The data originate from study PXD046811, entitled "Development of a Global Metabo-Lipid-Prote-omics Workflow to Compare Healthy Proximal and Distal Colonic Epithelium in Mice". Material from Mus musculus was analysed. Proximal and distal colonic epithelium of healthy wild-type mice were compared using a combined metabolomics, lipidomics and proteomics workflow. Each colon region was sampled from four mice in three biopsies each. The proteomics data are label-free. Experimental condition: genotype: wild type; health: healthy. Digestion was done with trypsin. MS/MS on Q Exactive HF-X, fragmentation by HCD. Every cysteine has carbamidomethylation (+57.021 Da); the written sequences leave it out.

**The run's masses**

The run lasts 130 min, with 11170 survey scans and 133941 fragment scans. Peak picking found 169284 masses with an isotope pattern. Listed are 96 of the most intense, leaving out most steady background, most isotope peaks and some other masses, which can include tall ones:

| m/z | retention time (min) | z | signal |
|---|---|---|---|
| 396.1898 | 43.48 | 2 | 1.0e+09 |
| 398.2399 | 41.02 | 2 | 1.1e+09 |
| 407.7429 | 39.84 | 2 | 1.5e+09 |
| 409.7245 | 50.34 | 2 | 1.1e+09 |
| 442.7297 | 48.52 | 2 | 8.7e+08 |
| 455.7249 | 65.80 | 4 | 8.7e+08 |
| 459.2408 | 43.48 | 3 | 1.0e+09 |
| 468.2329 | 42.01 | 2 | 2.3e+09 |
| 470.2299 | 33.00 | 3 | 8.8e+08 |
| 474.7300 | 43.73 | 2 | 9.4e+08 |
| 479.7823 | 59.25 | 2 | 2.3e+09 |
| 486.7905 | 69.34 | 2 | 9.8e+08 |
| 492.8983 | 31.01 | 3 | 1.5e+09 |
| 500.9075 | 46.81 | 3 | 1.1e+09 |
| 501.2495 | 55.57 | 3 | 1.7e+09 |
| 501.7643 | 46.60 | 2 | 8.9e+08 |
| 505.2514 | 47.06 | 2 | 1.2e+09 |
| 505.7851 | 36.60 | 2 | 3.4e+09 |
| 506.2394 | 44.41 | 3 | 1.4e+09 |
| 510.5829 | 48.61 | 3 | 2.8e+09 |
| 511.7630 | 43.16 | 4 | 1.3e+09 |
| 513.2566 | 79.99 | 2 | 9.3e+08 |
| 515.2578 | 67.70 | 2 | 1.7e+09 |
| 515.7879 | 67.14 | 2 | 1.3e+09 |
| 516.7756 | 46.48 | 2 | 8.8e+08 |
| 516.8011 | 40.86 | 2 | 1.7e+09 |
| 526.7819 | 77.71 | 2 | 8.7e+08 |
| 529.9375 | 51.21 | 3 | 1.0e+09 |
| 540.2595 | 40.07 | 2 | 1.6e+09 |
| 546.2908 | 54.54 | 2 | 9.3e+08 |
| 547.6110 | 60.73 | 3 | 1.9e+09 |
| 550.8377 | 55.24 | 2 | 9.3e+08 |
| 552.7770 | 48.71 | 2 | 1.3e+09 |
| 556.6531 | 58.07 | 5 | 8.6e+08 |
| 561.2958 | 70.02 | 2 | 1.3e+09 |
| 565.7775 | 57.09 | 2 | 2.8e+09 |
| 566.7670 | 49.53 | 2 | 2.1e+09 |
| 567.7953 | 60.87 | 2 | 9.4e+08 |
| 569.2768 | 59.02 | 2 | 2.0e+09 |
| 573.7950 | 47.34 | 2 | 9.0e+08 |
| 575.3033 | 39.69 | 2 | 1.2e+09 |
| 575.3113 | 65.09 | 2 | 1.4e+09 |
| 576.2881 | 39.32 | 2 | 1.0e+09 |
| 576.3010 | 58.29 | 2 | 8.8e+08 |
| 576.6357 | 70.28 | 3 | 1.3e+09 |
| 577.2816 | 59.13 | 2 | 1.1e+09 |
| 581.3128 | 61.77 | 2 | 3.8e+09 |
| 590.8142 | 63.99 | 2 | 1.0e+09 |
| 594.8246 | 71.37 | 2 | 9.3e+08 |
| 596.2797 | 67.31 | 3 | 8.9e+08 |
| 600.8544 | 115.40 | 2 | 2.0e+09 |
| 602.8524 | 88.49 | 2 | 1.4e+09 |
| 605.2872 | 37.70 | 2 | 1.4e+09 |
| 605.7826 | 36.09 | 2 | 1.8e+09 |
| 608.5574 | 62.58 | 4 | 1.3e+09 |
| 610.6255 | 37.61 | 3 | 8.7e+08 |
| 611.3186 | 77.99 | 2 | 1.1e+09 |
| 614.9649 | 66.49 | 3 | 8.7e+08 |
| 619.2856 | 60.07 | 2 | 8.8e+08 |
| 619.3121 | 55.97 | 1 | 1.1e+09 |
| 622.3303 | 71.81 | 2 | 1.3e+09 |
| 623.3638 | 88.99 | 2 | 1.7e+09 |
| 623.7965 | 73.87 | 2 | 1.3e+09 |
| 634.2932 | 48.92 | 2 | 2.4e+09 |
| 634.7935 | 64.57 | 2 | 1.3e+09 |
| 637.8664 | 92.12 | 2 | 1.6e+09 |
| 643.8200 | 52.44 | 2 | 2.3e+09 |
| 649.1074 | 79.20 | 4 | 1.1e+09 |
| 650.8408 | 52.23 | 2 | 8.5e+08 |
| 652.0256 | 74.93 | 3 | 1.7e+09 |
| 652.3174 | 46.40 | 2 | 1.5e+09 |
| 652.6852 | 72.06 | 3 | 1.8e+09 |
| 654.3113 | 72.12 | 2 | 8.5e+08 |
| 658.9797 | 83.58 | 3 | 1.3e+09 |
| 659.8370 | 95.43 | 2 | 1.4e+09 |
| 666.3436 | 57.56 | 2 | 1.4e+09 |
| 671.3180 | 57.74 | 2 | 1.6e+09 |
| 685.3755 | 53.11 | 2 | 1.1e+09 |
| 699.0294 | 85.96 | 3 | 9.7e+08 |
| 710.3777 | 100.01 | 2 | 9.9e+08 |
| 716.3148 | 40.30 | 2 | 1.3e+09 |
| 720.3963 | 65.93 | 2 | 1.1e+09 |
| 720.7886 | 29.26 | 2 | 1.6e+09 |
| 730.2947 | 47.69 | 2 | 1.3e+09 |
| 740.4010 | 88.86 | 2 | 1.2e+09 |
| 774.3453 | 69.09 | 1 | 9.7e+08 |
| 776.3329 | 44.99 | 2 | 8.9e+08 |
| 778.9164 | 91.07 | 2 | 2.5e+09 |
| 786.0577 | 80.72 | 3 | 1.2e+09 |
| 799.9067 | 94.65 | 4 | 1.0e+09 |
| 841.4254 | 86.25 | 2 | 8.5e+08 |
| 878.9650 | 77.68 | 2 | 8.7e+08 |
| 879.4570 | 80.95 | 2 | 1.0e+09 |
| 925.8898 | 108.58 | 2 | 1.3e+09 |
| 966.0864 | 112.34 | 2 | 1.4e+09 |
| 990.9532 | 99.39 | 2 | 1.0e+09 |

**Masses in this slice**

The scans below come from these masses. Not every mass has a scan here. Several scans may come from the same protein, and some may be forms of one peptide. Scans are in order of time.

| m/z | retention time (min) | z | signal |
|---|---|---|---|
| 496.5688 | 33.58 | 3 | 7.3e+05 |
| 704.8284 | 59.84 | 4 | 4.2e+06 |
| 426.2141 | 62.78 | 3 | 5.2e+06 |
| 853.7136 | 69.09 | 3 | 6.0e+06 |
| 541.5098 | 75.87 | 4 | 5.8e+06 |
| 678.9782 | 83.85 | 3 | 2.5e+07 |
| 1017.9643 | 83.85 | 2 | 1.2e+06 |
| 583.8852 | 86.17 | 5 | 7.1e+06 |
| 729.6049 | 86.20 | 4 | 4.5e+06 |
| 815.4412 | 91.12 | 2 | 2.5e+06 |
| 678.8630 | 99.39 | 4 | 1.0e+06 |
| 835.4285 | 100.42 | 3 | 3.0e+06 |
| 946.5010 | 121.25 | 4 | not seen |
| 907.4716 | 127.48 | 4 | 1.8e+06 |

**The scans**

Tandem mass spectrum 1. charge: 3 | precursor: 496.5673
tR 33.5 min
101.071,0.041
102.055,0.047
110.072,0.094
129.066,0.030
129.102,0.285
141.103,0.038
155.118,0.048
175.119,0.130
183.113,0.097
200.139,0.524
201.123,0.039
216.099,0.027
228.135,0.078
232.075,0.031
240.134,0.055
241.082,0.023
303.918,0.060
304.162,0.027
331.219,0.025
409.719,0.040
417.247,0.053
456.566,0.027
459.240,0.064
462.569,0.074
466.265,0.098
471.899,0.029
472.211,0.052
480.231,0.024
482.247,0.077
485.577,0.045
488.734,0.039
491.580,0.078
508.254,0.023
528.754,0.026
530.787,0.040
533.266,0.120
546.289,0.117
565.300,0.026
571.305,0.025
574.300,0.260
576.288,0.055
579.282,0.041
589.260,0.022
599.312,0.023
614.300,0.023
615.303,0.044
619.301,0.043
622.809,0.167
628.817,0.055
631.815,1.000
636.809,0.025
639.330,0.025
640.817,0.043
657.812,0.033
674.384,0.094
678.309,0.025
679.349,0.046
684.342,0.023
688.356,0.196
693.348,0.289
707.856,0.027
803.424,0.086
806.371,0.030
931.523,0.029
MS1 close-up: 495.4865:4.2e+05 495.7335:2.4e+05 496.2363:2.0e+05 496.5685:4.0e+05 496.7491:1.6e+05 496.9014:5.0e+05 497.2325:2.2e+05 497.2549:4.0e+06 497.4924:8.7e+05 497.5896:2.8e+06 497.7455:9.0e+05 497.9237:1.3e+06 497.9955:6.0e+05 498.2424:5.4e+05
What it could be:
* ACVTLHQEEASSR - 90%
From: Semaphorin-4D (Sema4d, O09126)
Explained peaks:
* 101.071 = Imm-Q
* 102.055 = Imm-E
* 110.072 = Imm-H
* 175.119 = y1+
* 232.075 = b2+
* 472.211 = y8++
* 528.754 = y9++
* 579.282 = y10++
* 628.817 = y11++
* 678.309 = y6+
* 806.371 = y7+

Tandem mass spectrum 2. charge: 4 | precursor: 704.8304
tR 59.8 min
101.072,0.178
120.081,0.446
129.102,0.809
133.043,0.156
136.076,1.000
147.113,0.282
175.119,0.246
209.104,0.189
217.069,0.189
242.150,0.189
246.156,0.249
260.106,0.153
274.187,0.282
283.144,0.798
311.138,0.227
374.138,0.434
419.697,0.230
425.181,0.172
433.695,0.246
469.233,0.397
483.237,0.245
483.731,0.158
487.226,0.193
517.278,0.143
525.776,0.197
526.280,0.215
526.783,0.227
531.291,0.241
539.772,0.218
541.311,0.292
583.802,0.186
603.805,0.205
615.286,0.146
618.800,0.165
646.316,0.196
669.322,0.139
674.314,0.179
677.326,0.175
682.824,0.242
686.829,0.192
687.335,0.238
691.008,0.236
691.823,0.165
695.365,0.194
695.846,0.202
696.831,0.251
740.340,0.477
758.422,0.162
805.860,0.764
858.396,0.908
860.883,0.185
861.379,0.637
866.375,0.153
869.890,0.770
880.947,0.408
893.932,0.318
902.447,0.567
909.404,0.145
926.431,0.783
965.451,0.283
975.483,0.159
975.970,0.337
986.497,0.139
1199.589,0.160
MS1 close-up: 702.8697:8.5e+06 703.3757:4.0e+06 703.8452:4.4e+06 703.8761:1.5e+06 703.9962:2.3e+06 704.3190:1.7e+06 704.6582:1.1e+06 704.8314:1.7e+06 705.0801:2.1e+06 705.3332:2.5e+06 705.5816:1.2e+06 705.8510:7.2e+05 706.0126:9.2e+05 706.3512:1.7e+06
What it could be:
* KKN[+0.9840]GNYCVLQMDQSYKPDENEVR - 80%
* KKNGN[+0.9840]YCVLQMDQSYKPDENEVR - 15%
These differ only in where the modification sits.
From: Bifunctional purine biosynthesis protein ATIC (Atic, Q9CWJ9)
Explained peaks (top candidate):
* 101.072 = Imm-Q
* 129.102 = b2++
* 133.043 = Imm-C(cam)
* 136.076 = Imm-Y
* 175.119 = y1+
* 242.150 = int LQ
* 260.106 = int CV
* 274.187 = y2+
* 425.181 = b7-NH3++
* 433.695 = b7++
* 517.278 = y4+
* 539.772 = b9++
* 603.805 = b10++
* 618.800 = y10++
* 646.316 = y5+
* 669.322 = b11++
* 674.314 = y11-NH3++
* 682.824 = y11++
* 740.340 = y12++
* 805.860 = y13++
* 858.396 = y7+
* 860.883 = y14-H2O++
* 861.379 = y14-NH3++
* 869.890 = y14++
* 926.431 = y15++
* 965.451 = b8+
* 975.970 = y16++
* 986.497 = y8+

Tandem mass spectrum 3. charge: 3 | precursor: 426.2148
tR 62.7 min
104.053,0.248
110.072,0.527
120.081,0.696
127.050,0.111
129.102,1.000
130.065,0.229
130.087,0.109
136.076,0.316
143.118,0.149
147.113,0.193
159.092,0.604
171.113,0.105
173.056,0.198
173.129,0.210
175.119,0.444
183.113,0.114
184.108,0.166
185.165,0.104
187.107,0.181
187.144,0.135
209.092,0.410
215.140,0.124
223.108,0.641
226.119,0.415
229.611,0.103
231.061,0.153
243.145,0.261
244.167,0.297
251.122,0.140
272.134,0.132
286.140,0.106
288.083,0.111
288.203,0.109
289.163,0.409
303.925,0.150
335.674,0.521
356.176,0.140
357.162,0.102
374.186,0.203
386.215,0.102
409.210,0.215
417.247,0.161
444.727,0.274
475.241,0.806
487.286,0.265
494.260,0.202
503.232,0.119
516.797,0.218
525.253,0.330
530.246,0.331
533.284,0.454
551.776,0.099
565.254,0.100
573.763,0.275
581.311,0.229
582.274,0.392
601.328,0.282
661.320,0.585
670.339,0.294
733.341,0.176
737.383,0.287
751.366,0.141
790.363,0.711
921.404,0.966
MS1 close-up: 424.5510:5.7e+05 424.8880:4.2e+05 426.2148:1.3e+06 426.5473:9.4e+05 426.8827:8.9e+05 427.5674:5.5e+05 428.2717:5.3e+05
What it could be:
* INKMEWWNR - 99%
From: Nuclear migration protein nudC (Nudc, O35685)
Explained peaks:
* 104.053 = Imm-M
* 159.092 = Imm-W
* 175.119 = y1+
* 229.611 = y3-NH3++
* 272.134 = y2-NH3+
* 289.163 = y2+
* 374.186 = int NKM
* 475.241 = y3+
* 503.232 = int NKME
* 525.253 = y7++
* 573.763 = y8-NH3++
* 582.274 = y8++
* 661.320 = y4+
* 790.363 = y5+
* 921.404 = y6+

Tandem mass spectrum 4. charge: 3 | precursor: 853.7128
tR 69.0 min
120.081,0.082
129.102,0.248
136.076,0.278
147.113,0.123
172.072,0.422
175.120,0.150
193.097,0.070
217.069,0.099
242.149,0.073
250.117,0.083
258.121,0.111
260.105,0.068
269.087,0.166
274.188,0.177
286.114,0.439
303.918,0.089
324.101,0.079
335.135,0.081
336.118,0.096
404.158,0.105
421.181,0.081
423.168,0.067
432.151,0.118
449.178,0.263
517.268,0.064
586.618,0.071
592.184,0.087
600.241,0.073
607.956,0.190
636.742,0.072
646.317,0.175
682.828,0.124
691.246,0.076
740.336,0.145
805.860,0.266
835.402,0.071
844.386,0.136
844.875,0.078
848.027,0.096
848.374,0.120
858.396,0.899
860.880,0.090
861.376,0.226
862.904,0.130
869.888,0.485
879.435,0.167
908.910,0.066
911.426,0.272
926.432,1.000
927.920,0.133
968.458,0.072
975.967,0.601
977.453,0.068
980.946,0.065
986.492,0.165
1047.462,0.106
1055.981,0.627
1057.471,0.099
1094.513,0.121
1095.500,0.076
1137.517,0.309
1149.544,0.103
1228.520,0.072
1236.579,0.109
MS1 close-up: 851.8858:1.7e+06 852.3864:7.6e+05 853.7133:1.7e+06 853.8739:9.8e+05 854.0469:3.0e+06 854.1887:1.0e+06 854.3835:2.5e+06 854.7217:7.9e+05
What it could be:
* NGNYCVLQMDQSYKPDENEVR - 99%
From: Bifunctional purine biosynthesis protein ATIC (Atic, Q9CWJ9)
Explained peaks:
* 136.076 = Imm-Y
* 172.072 = b2+
* 175.120 = y1+
* 242.149 = int LQ
* 258.121 = a3+
* 260.105 = int CV
* 269.087 = b3-NH3+
* 274.188 = y2+
* 286.114 = b3+
* 324.101 = int YC
* 335.135 = int GNY
* 421.181 = a4+
* 423.168 = int YCV
* 432.151 = b4-NH3+
* 449.178 = b4+
* 517.268 = y4+
* 592.184 = b5-NH3+
* 646.317 = y5+
* 682.828 = y11++
* 691.246 = b6-NH3+
* 740.336 = y12++
* 805.860 = y13++
* 858.396 = y7+
* 860.880 = y14-H2O++
* 861.376 = y14-NH3++
* 869.888 = y14++
* 926.432 = y15++
* 975.967 = y16++
* 986.492 = y8+
* 1047.462 = y17-NH3++
* 1055.981 = y17++
* 1137.517 = y18++
* 1149.544 = y9+
* 1236.579 = y10+

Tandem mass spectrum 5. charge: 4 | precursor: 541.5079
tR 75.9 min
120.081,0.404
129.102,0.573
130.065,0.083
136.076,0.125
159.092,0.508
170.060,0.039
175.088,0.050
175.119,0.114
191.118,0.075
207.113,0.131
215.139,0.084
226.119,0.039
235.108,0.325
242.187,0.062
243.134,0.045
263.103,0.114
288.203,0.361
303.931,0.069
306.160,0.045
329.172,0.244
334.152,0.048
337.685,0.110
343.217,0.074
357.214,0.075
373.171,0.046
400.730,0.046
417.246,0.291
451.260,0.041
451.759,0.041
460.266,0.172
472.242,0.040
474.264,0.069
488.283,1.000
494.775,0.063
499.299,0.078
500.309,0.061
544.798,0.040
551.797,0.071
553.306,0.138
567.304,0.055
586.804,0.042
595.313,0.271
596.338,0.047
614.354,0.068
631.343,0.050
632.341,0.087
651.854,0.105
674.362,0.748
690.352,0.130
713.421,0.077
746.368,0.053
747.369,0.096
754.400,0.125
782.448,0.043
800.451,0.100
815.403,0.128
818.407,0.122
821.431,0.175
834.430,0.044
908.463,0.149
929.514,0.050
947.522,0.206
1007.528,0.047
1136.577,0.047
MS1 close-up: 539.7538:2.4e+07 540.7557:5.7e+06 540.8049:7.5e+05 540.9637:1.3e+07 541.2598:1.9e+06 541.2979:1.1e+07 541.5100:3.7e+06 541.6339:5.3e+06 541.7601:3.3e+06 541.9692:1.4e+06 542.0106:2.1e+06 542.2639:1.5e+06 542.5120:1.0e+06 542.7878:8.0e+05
What it could be:
* AFTHTAQYDEAISDYFRK - 60%
From: Bifunctional purine biosynthesis protein ATIC (Atic, Q9CWJ9), if the peptide is right
Explained peaks:
* 120.081 = Imm-F
* 129.102 = y1-H2O+
* 136.076 = Imm-Y
* 191.118 = a2+
* 815.403 = y6+
Probable co-eluting peptide: LKDKEVSFWAELR/3 at m/z 540.97, with y1+ 175.119, b2+ 242.187, y2+ 288.203, b3+ 357.214, y3+ 417.246, y4+ 488.283, b5+ 614.354, y5+ 674.362, b6+ 713.421, b7+ 800.451, y6+ 821.431, y7+ 908.463, b8+ 947.522, y8+ 1007.528, y9+ 1136.577

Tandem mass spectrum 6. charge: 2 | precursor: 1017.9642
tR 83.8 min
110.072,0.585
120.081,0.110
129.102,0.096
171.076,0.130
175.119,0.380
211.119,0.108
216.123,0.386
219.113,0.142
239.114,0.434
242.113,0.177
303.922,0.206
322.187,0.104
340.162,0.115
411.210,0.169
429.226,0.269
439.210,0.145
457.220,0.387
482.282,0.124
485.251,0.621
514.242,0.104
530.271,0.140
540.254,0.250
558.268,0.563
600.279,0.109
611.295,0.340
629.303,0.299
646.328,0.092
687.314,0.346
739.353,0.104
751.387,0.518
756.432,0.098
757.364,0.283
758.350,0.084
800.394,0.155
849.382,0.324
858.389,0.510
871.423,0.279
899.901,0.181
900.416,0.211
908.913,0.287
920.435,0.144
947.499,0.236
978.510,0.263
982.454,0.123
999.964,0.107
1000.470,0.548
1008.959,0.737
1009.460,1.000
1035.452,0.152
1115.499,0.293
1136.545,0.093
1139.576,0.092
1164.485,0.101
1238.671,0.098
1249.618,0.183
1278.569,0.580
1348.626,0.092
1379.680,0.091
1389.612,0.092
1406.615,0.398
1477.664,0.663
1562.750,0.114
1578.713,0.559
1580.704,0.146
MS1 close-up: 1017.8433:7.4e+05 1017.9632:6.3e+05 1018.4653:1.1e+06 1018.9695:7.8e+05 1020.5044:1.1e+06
What it could be:
* AFTHTAQYDEAISDYFR - 99%
From: Bifunctional purine biosynthesis protein ATIC (Atic, Q9CWJ9)
Explained peaks:
* 110.072 = Imm-H
* 120.081 = Imm-F
* 175.119 = y1+
* 211.119 = int TH-CO
* 219.113 = b2+
* 239.114 = int TH
* 322.187 = y2+
* 340.162 = int THT
* 429.226 = a4+
* 439.210 = b4-H2O+
* 457.220 = b4+
* 485.251 = y3+
* 530.271 = a5+
* 540.254 = b5-H2O+
* 558.268 = b5+
* 600.279 = y4+
* 611.295 = b6-H2O+
* 629.303 = b6+
* 687.314 = y5+
* 739.353 = b7-H2O+
* 757.364 = b7+
* 800.394 = y6+
* 849.382 = y14-H2O++
* 858.389 = y14++
* 871.423 = y7+
* 899.901 = y15-H2O++
* 908.913 = y15++
* 920.435 = b8+
* 982.454 = y16++
* 1000.470 = y8+
* 1008.959 = precursor-H2O++
* 1009.460 = precursor-NH3++
* 1035.452 = b9+
* 1115.499 = y9+
* 1164.485 = b10+
* 1278.569 = y10+
* 1348.626 = b12+
* 1389.612 = y11-NH3+
* 1406.615 = y11+
* 1477.664 = y12+
* 1578.713 = y13+

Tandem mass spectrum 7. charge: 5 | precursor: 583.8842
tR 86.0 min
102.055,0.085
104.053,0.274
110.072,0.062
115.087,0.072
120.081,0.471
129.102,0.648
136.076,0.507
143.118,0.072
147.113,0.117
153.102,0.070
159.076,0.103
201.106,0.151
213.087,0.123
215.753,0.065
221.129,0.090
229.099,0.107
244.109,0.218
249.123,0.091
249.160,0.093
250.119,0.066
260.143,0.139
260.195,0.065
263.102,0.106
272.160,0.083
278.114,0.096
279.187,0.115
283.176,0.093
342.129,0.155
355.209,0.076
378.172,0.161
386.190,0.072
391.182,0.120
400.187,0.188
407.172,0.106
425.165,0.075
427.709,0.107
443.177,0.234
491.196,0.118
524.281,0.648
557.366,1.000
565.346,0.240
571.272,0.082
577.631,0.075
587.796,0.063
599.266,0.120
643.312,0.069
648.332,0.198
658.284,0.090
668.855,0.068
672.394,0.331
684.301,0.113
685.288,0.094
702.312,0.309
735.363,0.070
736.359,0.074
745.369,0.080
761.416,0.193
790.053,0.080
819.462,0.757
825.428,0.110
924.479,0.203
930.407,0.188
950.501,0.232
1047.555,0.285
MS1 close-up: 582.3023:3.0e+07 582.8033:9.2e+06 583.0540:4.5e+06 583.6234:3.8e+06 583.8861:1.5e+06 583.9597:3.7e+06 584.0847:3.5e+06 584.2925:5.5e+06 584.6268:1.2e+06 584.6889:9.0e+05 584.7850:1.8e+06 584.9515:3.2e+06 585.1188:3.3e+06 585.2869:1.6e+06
What it could be:
* TGLYNYYDDEKEKLQMVEMPLAHK - 90%
From: Serpin H1 (Serpinh1, P19324)
Explained peaks:
* 102.055 = Imm-E
* 104.053 = Imm-M
* 110.072 = Imm-H
* 129.102 = y1-H2O+
* 136.076 = Imm-Y
* 147.113 = y1+
* 159.076 = b2+
* 272.160 = b3+
* 283.176 = y5++
* 355.209 = y3+
* 565.346 = y5+
* 735.363 = y18+++
* 825.428 = y7+
Probable co-eluting peptide: MKPDETPMFDPSLLK/3 at m/z 583.63, with b2+ 260.143, y2+ 260.195, y5+ 557.366, y6+ 672.394, b6+ 702.312, y7+ 819.462, b8+ 930.407, y8+ 950.501, y9+ 1047.555

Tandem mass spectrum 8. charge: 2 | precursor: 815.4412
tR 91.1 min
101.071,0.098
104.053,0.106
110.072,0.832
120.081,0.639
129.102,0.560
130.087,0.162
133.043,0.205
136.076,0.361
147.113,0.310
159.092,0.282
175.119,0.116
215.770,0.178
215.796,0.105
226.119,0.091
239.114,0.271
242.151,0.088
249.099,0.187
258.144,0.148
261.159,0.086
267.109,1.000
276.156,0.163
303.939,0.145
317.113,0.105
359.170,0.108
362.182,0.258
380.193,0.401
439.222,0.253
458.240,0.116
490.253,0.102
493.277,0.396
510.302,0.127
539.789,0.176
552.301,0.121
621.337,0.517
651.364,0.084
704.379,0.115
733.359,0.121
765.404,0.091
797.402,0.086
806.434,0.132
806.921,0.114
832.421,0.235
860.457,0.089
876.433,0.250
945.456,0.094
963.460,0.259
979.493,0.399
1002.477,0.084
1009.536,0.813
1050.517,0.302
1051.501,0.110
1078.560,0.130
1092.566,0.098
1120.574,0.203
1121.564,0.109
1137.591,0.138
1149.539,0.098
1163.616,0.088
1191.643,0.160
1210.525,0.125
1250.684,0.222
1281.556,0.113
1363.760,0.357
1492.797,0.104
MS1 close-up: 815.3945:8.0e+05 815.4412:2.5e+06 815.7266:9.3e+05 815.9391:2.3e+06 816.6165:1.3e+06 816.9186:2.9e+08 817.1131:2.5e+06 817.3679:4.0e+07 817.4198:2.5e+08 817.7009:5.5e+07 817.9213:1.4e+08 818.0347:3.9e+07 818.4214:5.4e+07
What it could be:
* HELLQPFNVLYEK - 90%
From: Proliferation-associated protein 2G4 (Pa2g4, P50580)
Explained peaks:
* 101.071 = Imm-Q
* 110.072 = Imm-H
* 120.081 = Imm-F
* 129.102 = y1-H2O+
* 130.087 = y1-NH3+
* 136.076 = Imm-Y
* 147.113 = y1+
* 226.119 = int QP
* 239.114 = a2+
* 242.151 = int LQ
* 249.099 = b2-H2O+
* 258.144 = y2-H2O+
* 267.109 = b2+
* 276.156 = y2+
* 359.170 = int PFN
* 362.182 = b3-H2O+
* 380.193 = b3+
* 439.222 = y3+
* 458.240 = int PFNV
* 490.253 = b8++
* 493.277 = b4+
* 539.789 = b9++
* 552.301 = y4+
* 621.337 = b5+
* 651.364 = y5+
* 765.404 = y6+
* 806.434 = precursor-H2O++
* 806.921 = precursor-NH3++
* 979.493 = b8+
* 1009.536 = y8+
* 1078.560 = b9+
* 1120.574 = y9-NH3+
* 1137.591 = y9+
* 1191.643 = b10+
* 1250.684 = y10+
* 1363.760 = y11+
* 1492.797 = y12+
Probable co-eluting peptide: VKFDDGAVFLAACSSGDTDEVLK/3 at m/z 815.39, with y6+ 704.379, b8+ 832.421, y8+ 876.433, y9+ 963.460, b10+ 1092.566, b11+ 1163.616, y11+ 1210.525, y12+ 1281.556

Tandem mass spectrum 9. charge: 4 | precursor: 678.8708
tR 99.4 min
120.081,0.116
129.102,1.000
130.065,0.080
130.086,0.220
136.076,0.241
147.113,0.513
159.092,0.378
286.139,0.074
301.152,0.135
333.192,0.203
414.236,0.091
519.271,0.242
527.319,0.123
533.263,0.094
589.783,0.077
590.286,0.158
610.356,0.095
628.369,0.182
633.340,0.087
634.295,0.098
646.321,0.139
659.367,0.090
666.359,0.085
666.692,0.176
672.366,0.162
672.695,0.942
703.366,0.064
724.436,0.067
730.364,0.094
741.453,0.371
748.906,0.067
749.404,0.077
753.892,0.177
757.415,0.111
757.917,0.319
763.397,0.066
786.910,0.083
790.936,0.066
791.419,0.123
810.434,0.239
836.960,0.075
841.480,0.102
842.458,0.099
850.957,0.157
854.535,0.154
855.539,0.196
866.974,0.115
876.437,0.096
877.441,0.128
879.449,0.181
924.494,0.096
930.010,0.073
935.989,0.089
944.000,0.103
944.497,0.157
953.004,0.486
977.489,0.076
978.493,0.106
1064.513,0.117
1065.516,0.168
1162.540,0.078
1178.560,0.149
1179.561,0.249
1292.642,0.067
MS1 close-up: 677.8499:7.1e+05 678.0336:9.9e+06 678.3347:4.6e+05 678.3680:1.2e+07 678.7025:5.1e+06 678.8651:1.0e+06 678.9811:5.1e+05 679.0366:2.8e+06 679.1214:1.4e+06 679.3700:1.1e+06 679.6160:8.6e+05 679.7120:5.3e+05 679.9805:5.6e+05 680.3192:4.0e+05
What it could be:
* AKTELQGLIGQLDEVSLEKNPCIR at M+1 - 50%
From: BAG family molecular chaperone regulator 5 (Bag5, Q8CI32), if the peptide is right
Explained peaks:
* 730.364 = y12++
* 748.906 = b14++
* 749.404 = b14++ isotope
* 786.910 = y13++
* 841.480 = b8+
* 879.449 = y15++
* 935.989 = y16++

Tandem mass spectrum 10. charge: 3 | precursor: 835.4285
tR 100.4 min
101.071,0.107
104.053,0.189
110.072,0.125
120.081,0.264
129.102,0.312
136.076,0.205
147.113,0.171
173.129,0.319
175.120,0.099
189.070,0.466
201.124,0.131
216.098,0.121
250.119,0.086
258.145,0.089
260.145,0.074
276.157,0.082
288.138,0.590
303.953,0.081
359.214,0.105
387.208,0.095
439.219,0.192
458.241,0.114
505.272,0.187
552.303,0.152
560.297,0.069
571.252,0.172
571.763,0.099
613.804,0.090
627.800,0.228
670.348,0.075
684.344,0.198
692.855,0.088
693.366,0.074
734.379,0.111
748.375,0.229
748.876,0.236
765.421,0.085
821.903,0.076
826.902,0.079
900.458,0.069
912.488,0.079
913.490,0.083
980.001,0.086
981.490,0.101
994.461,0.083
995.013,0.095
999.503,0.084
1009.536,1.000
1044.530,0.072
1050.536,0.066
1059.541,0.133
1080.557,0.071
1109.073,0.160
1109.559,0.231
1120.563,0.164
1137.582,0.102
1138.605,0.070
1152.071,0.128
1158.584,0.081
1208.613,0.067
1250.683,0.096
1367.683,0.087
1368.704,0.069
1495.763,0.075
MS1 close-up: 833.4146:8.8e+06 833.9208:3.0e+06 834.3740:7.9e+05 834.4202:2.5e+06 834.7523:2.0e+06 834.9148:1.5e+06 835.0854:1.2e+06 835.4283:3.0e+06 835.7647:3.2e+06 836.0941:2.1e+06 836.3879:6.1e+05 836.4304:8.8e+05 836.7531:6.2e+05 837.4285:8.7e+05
Compared with scan 8, this peptide measures about 874.40 Da heavier. Shared peaks include that scan's y1+, y2+, y3+, y4+, y6+, y8+, y9+ and y10+. Shifted by that mass: that scan's b4+ to 1367.683 (b12+ here).
What it could be:
* MGVVECAKHELLQPFNVLYEK - 99%
From: Proliferation-associated protein 2G4 (Pa2g4, P50580)
Explained peaks:
* 101.071 = Imm-Q
* 104.053 = Imm-M
* 110.072 = Imm-H
* 120.081 = Imm-F
* 129.102 = y1-H2O+
* 136.076 = Imm-Y
* 147.113 = y1+
* 189.070 = b2+
* 258.145 = y2-H2O+
* 260.145 = a3+
* 276.157 = y2+
* 288.138 = b3+
* 359.214 = a4+
* 387.208 = b4+
* 439.219 = y3+
* 458.241 = int PFNV
* 505.272 = y8++
* 552.303 = y4+
* 560.297 = y9-H2O++
* 627.800 = b11++
* 684.344 = b12++
* 748.375 = b13++
* 748.876 = b13++ isotope
* 765.421 = y6+
* 912.488 = y7+
* 913.490 = y7+ isotope
* 994.461 = b9-H2O+
* 995.013 = y16++
* 1009.536 = y8+
* 1050.536 = y17-H2O++
* 1059.541 = y17++
* 1109.073 = y18++
* 1120.563 = y9-NH3+
* 1137.582 = y9+
* 1250.683 = y10+
* 1367.683 = b12+

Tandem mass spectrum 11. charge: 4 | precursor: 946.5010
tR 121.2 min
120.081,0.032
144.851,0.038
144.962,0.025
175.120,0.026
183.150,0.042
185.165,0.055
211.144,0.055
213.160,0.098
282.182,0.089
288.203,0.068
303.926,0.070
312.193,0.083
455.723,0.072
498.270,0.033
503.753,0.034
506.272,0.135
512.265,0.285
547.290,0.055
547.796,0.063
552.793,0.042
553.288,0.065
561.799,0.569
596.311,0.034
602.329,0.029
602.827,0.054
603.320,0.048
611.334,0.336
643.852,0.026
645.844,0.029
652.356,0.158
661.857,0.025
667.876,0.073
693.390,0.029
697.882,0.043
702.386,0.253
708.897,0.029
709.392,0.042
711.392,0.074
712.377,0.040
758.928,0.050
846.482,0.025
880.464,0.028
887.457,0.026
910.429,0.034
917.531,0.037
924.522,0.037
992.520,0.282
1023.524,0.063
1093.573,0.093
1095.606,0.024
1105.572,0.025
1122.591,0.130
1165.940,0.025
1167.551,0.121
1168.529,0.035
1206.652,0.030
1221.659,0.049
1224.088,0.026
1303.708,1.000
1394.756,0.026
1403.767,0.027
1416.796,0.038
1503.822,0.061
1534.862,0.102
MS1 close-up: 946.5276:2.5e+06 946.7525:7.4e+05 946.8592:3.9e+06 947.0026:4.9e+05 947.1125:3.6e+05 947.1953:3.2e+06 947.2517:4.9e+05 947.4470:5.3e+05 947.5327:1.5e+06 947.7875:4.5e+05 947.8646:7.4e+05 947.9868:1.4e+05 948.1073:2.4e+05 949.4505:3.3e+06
What it could be:
* RSGVAYIVAPSGSTADKVVIEACDELGIVLAHTDLR - 60%
From: Bifunctional purine biosynthesis protein ATIC (Atic, Q9CWJ9), if the peptide is right
Explained peaks:
* 175.120 = y1+
* 288.203 = y2+
* 712.377 = y6+
* 846.482 = b8+
* 880.464 = b18++
* 917.531 = b9+
* 924.522 = y8+
* 1165.940 = b34+++

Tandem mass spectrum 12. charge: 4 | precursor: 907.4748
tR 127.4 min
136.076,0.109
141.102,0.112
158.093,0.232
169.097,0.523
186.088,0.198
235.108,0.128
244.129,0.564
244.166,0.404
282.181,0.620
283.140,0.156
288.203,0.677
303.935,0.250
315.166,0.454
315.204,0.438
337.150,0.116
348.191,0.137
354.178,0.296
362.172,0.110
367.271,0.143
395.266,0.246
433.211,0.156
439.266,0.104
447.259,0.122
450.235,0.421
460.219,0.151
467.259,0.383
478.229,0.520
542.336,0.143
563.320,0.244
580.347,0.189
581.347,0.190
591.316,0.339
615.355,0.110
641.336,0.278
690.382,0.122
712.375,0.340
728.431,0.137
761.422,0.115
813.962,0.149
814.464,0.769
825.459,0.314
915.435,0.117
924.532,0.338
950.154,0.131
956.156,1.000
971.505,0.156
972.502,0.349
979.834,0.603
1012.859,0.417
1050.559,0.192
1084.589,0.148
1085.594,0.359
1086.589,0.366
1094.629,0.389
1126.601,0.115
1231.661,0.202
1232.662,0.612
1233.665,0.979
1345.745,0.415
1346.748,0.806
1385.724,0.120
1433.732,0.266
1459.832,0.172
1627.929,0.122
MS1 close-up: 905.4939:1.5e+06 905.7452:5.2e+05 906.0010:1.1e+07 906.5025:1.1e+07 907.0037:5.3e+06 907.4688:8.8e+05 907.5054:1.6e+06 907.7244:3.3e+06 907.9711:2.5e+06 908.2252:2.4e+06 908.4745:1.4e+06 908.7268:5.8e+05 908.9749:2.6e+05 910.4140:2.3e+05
What it could be:
* SGVAYIVAPSGSTADKVVIEACDELGIVLAHTDLR - 90%
From: Bifunctional purine biosynthesis protein ATIC (Atic, Q9CWJ9)
Explained peaks:
* 136.076 = Imm-Y
* 158.093 = y1-NH3+
* 244.129 = b3+
* 288.203 = y2+
* 315.166 = b4+
* 348.191 = int AYI
* 447.259 = int VAYI
* 450.235 = a5+
* 460.219 = b5-H2O+
* 478.229 = b5+
* 563.320 = a6+
* 591.316 = b6+
* 641.336 = y5+
* 690.382 = b7+
* 712.375 = y6+
* 761.422 = b8+
* 825.459 = y7+
* 924.532 = y8+
* 956.156 = y27+++
* 979.834 = y28+++
* 1012.859 = y29+++
* 1050.559 = y30+++
* 1094.629 = y10+
* 1433.732 = y27++
Probable co-eluting peptide: NAPAIIFIDELDAIAPK/2 at m/z 906.00, with b2+ 186.088, y2+ 244.166, b3+ 283.140, y3+ 315.204, b4+ 354.178, b5+ 467.259, b6+ 580.347, y9+ 971.505, y10+ 1084.589, y11+ 1231.661

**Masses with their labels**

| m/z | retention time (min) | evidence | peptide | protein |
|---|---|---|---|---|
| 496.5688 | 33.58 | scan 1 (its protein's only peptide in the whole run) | ACVTLHQEEASSR | Sema4d (rests on one peptide) |
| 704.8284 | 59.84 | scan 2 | KKN[+0.9840]GNYCVLQMDQSYKPDENEVR (site uncertain) | Atic |
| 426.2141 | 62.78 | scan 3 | INKMEWWNR | Nudc |
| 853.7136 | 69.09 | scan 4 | NGNYCVLQMDQSYKPDENEVR | Atic |
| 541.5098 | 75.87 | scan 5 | AFTHTAQYDEAISDYFRK (uncertain) | Atic, if the peptide is right |
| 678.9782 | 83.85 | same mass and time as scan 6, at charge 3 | AFTHTAQYDEAISDYFR | Atic |
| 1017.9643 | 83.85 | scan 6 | AFTHTAQYDEAISDYFR | Atic |
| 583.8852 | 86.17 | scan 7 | TGLYNYYDDEKEKLQMVEMPLAHK | Serpinh1 |
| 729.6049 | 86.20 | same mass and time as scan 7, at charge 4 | TGLYNYYDDEKEKLQMVEMPLAHK | Serpinh1 |
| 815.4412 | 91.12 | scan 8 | HELLQPFNVLYEK | Pa2g4 |
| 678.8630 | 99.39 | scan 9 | AKTELQGLIGQLDEVSLEKNPCIR at M+1 (uncertain) | Bag5, if the peptide is right |
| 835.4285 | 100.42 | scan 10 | MGVVECAKHELLQPFNVLYEK | Pa2g4 |
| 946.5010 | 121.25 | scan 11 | RSGVAYIVAPSGSTADKVVIEACDELGIVLAHTDLR (uncertain) | Atic, if the peptide is right |
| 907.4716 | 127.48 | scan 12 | SGVAYIVAPSGSTADKVVIEACDELGIVLAHTDLR | Atic |

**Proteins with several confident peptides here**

- Scans 2, 4, 6 and 12: 4 peptides of Bifunctional purine biosynthesis protein ATIC (Atic, Q9CWJ9). These scans cover residues 178-194, 357-379 and 554-588 of its 592 residues. Scans 5 and 11 may belong here too.
- Scans 8 and 10: 2 peptides of Proliferation-associated protein 2G4 (Pa2g4, P50580). These scans cover residues 291-311 of its 394 residues.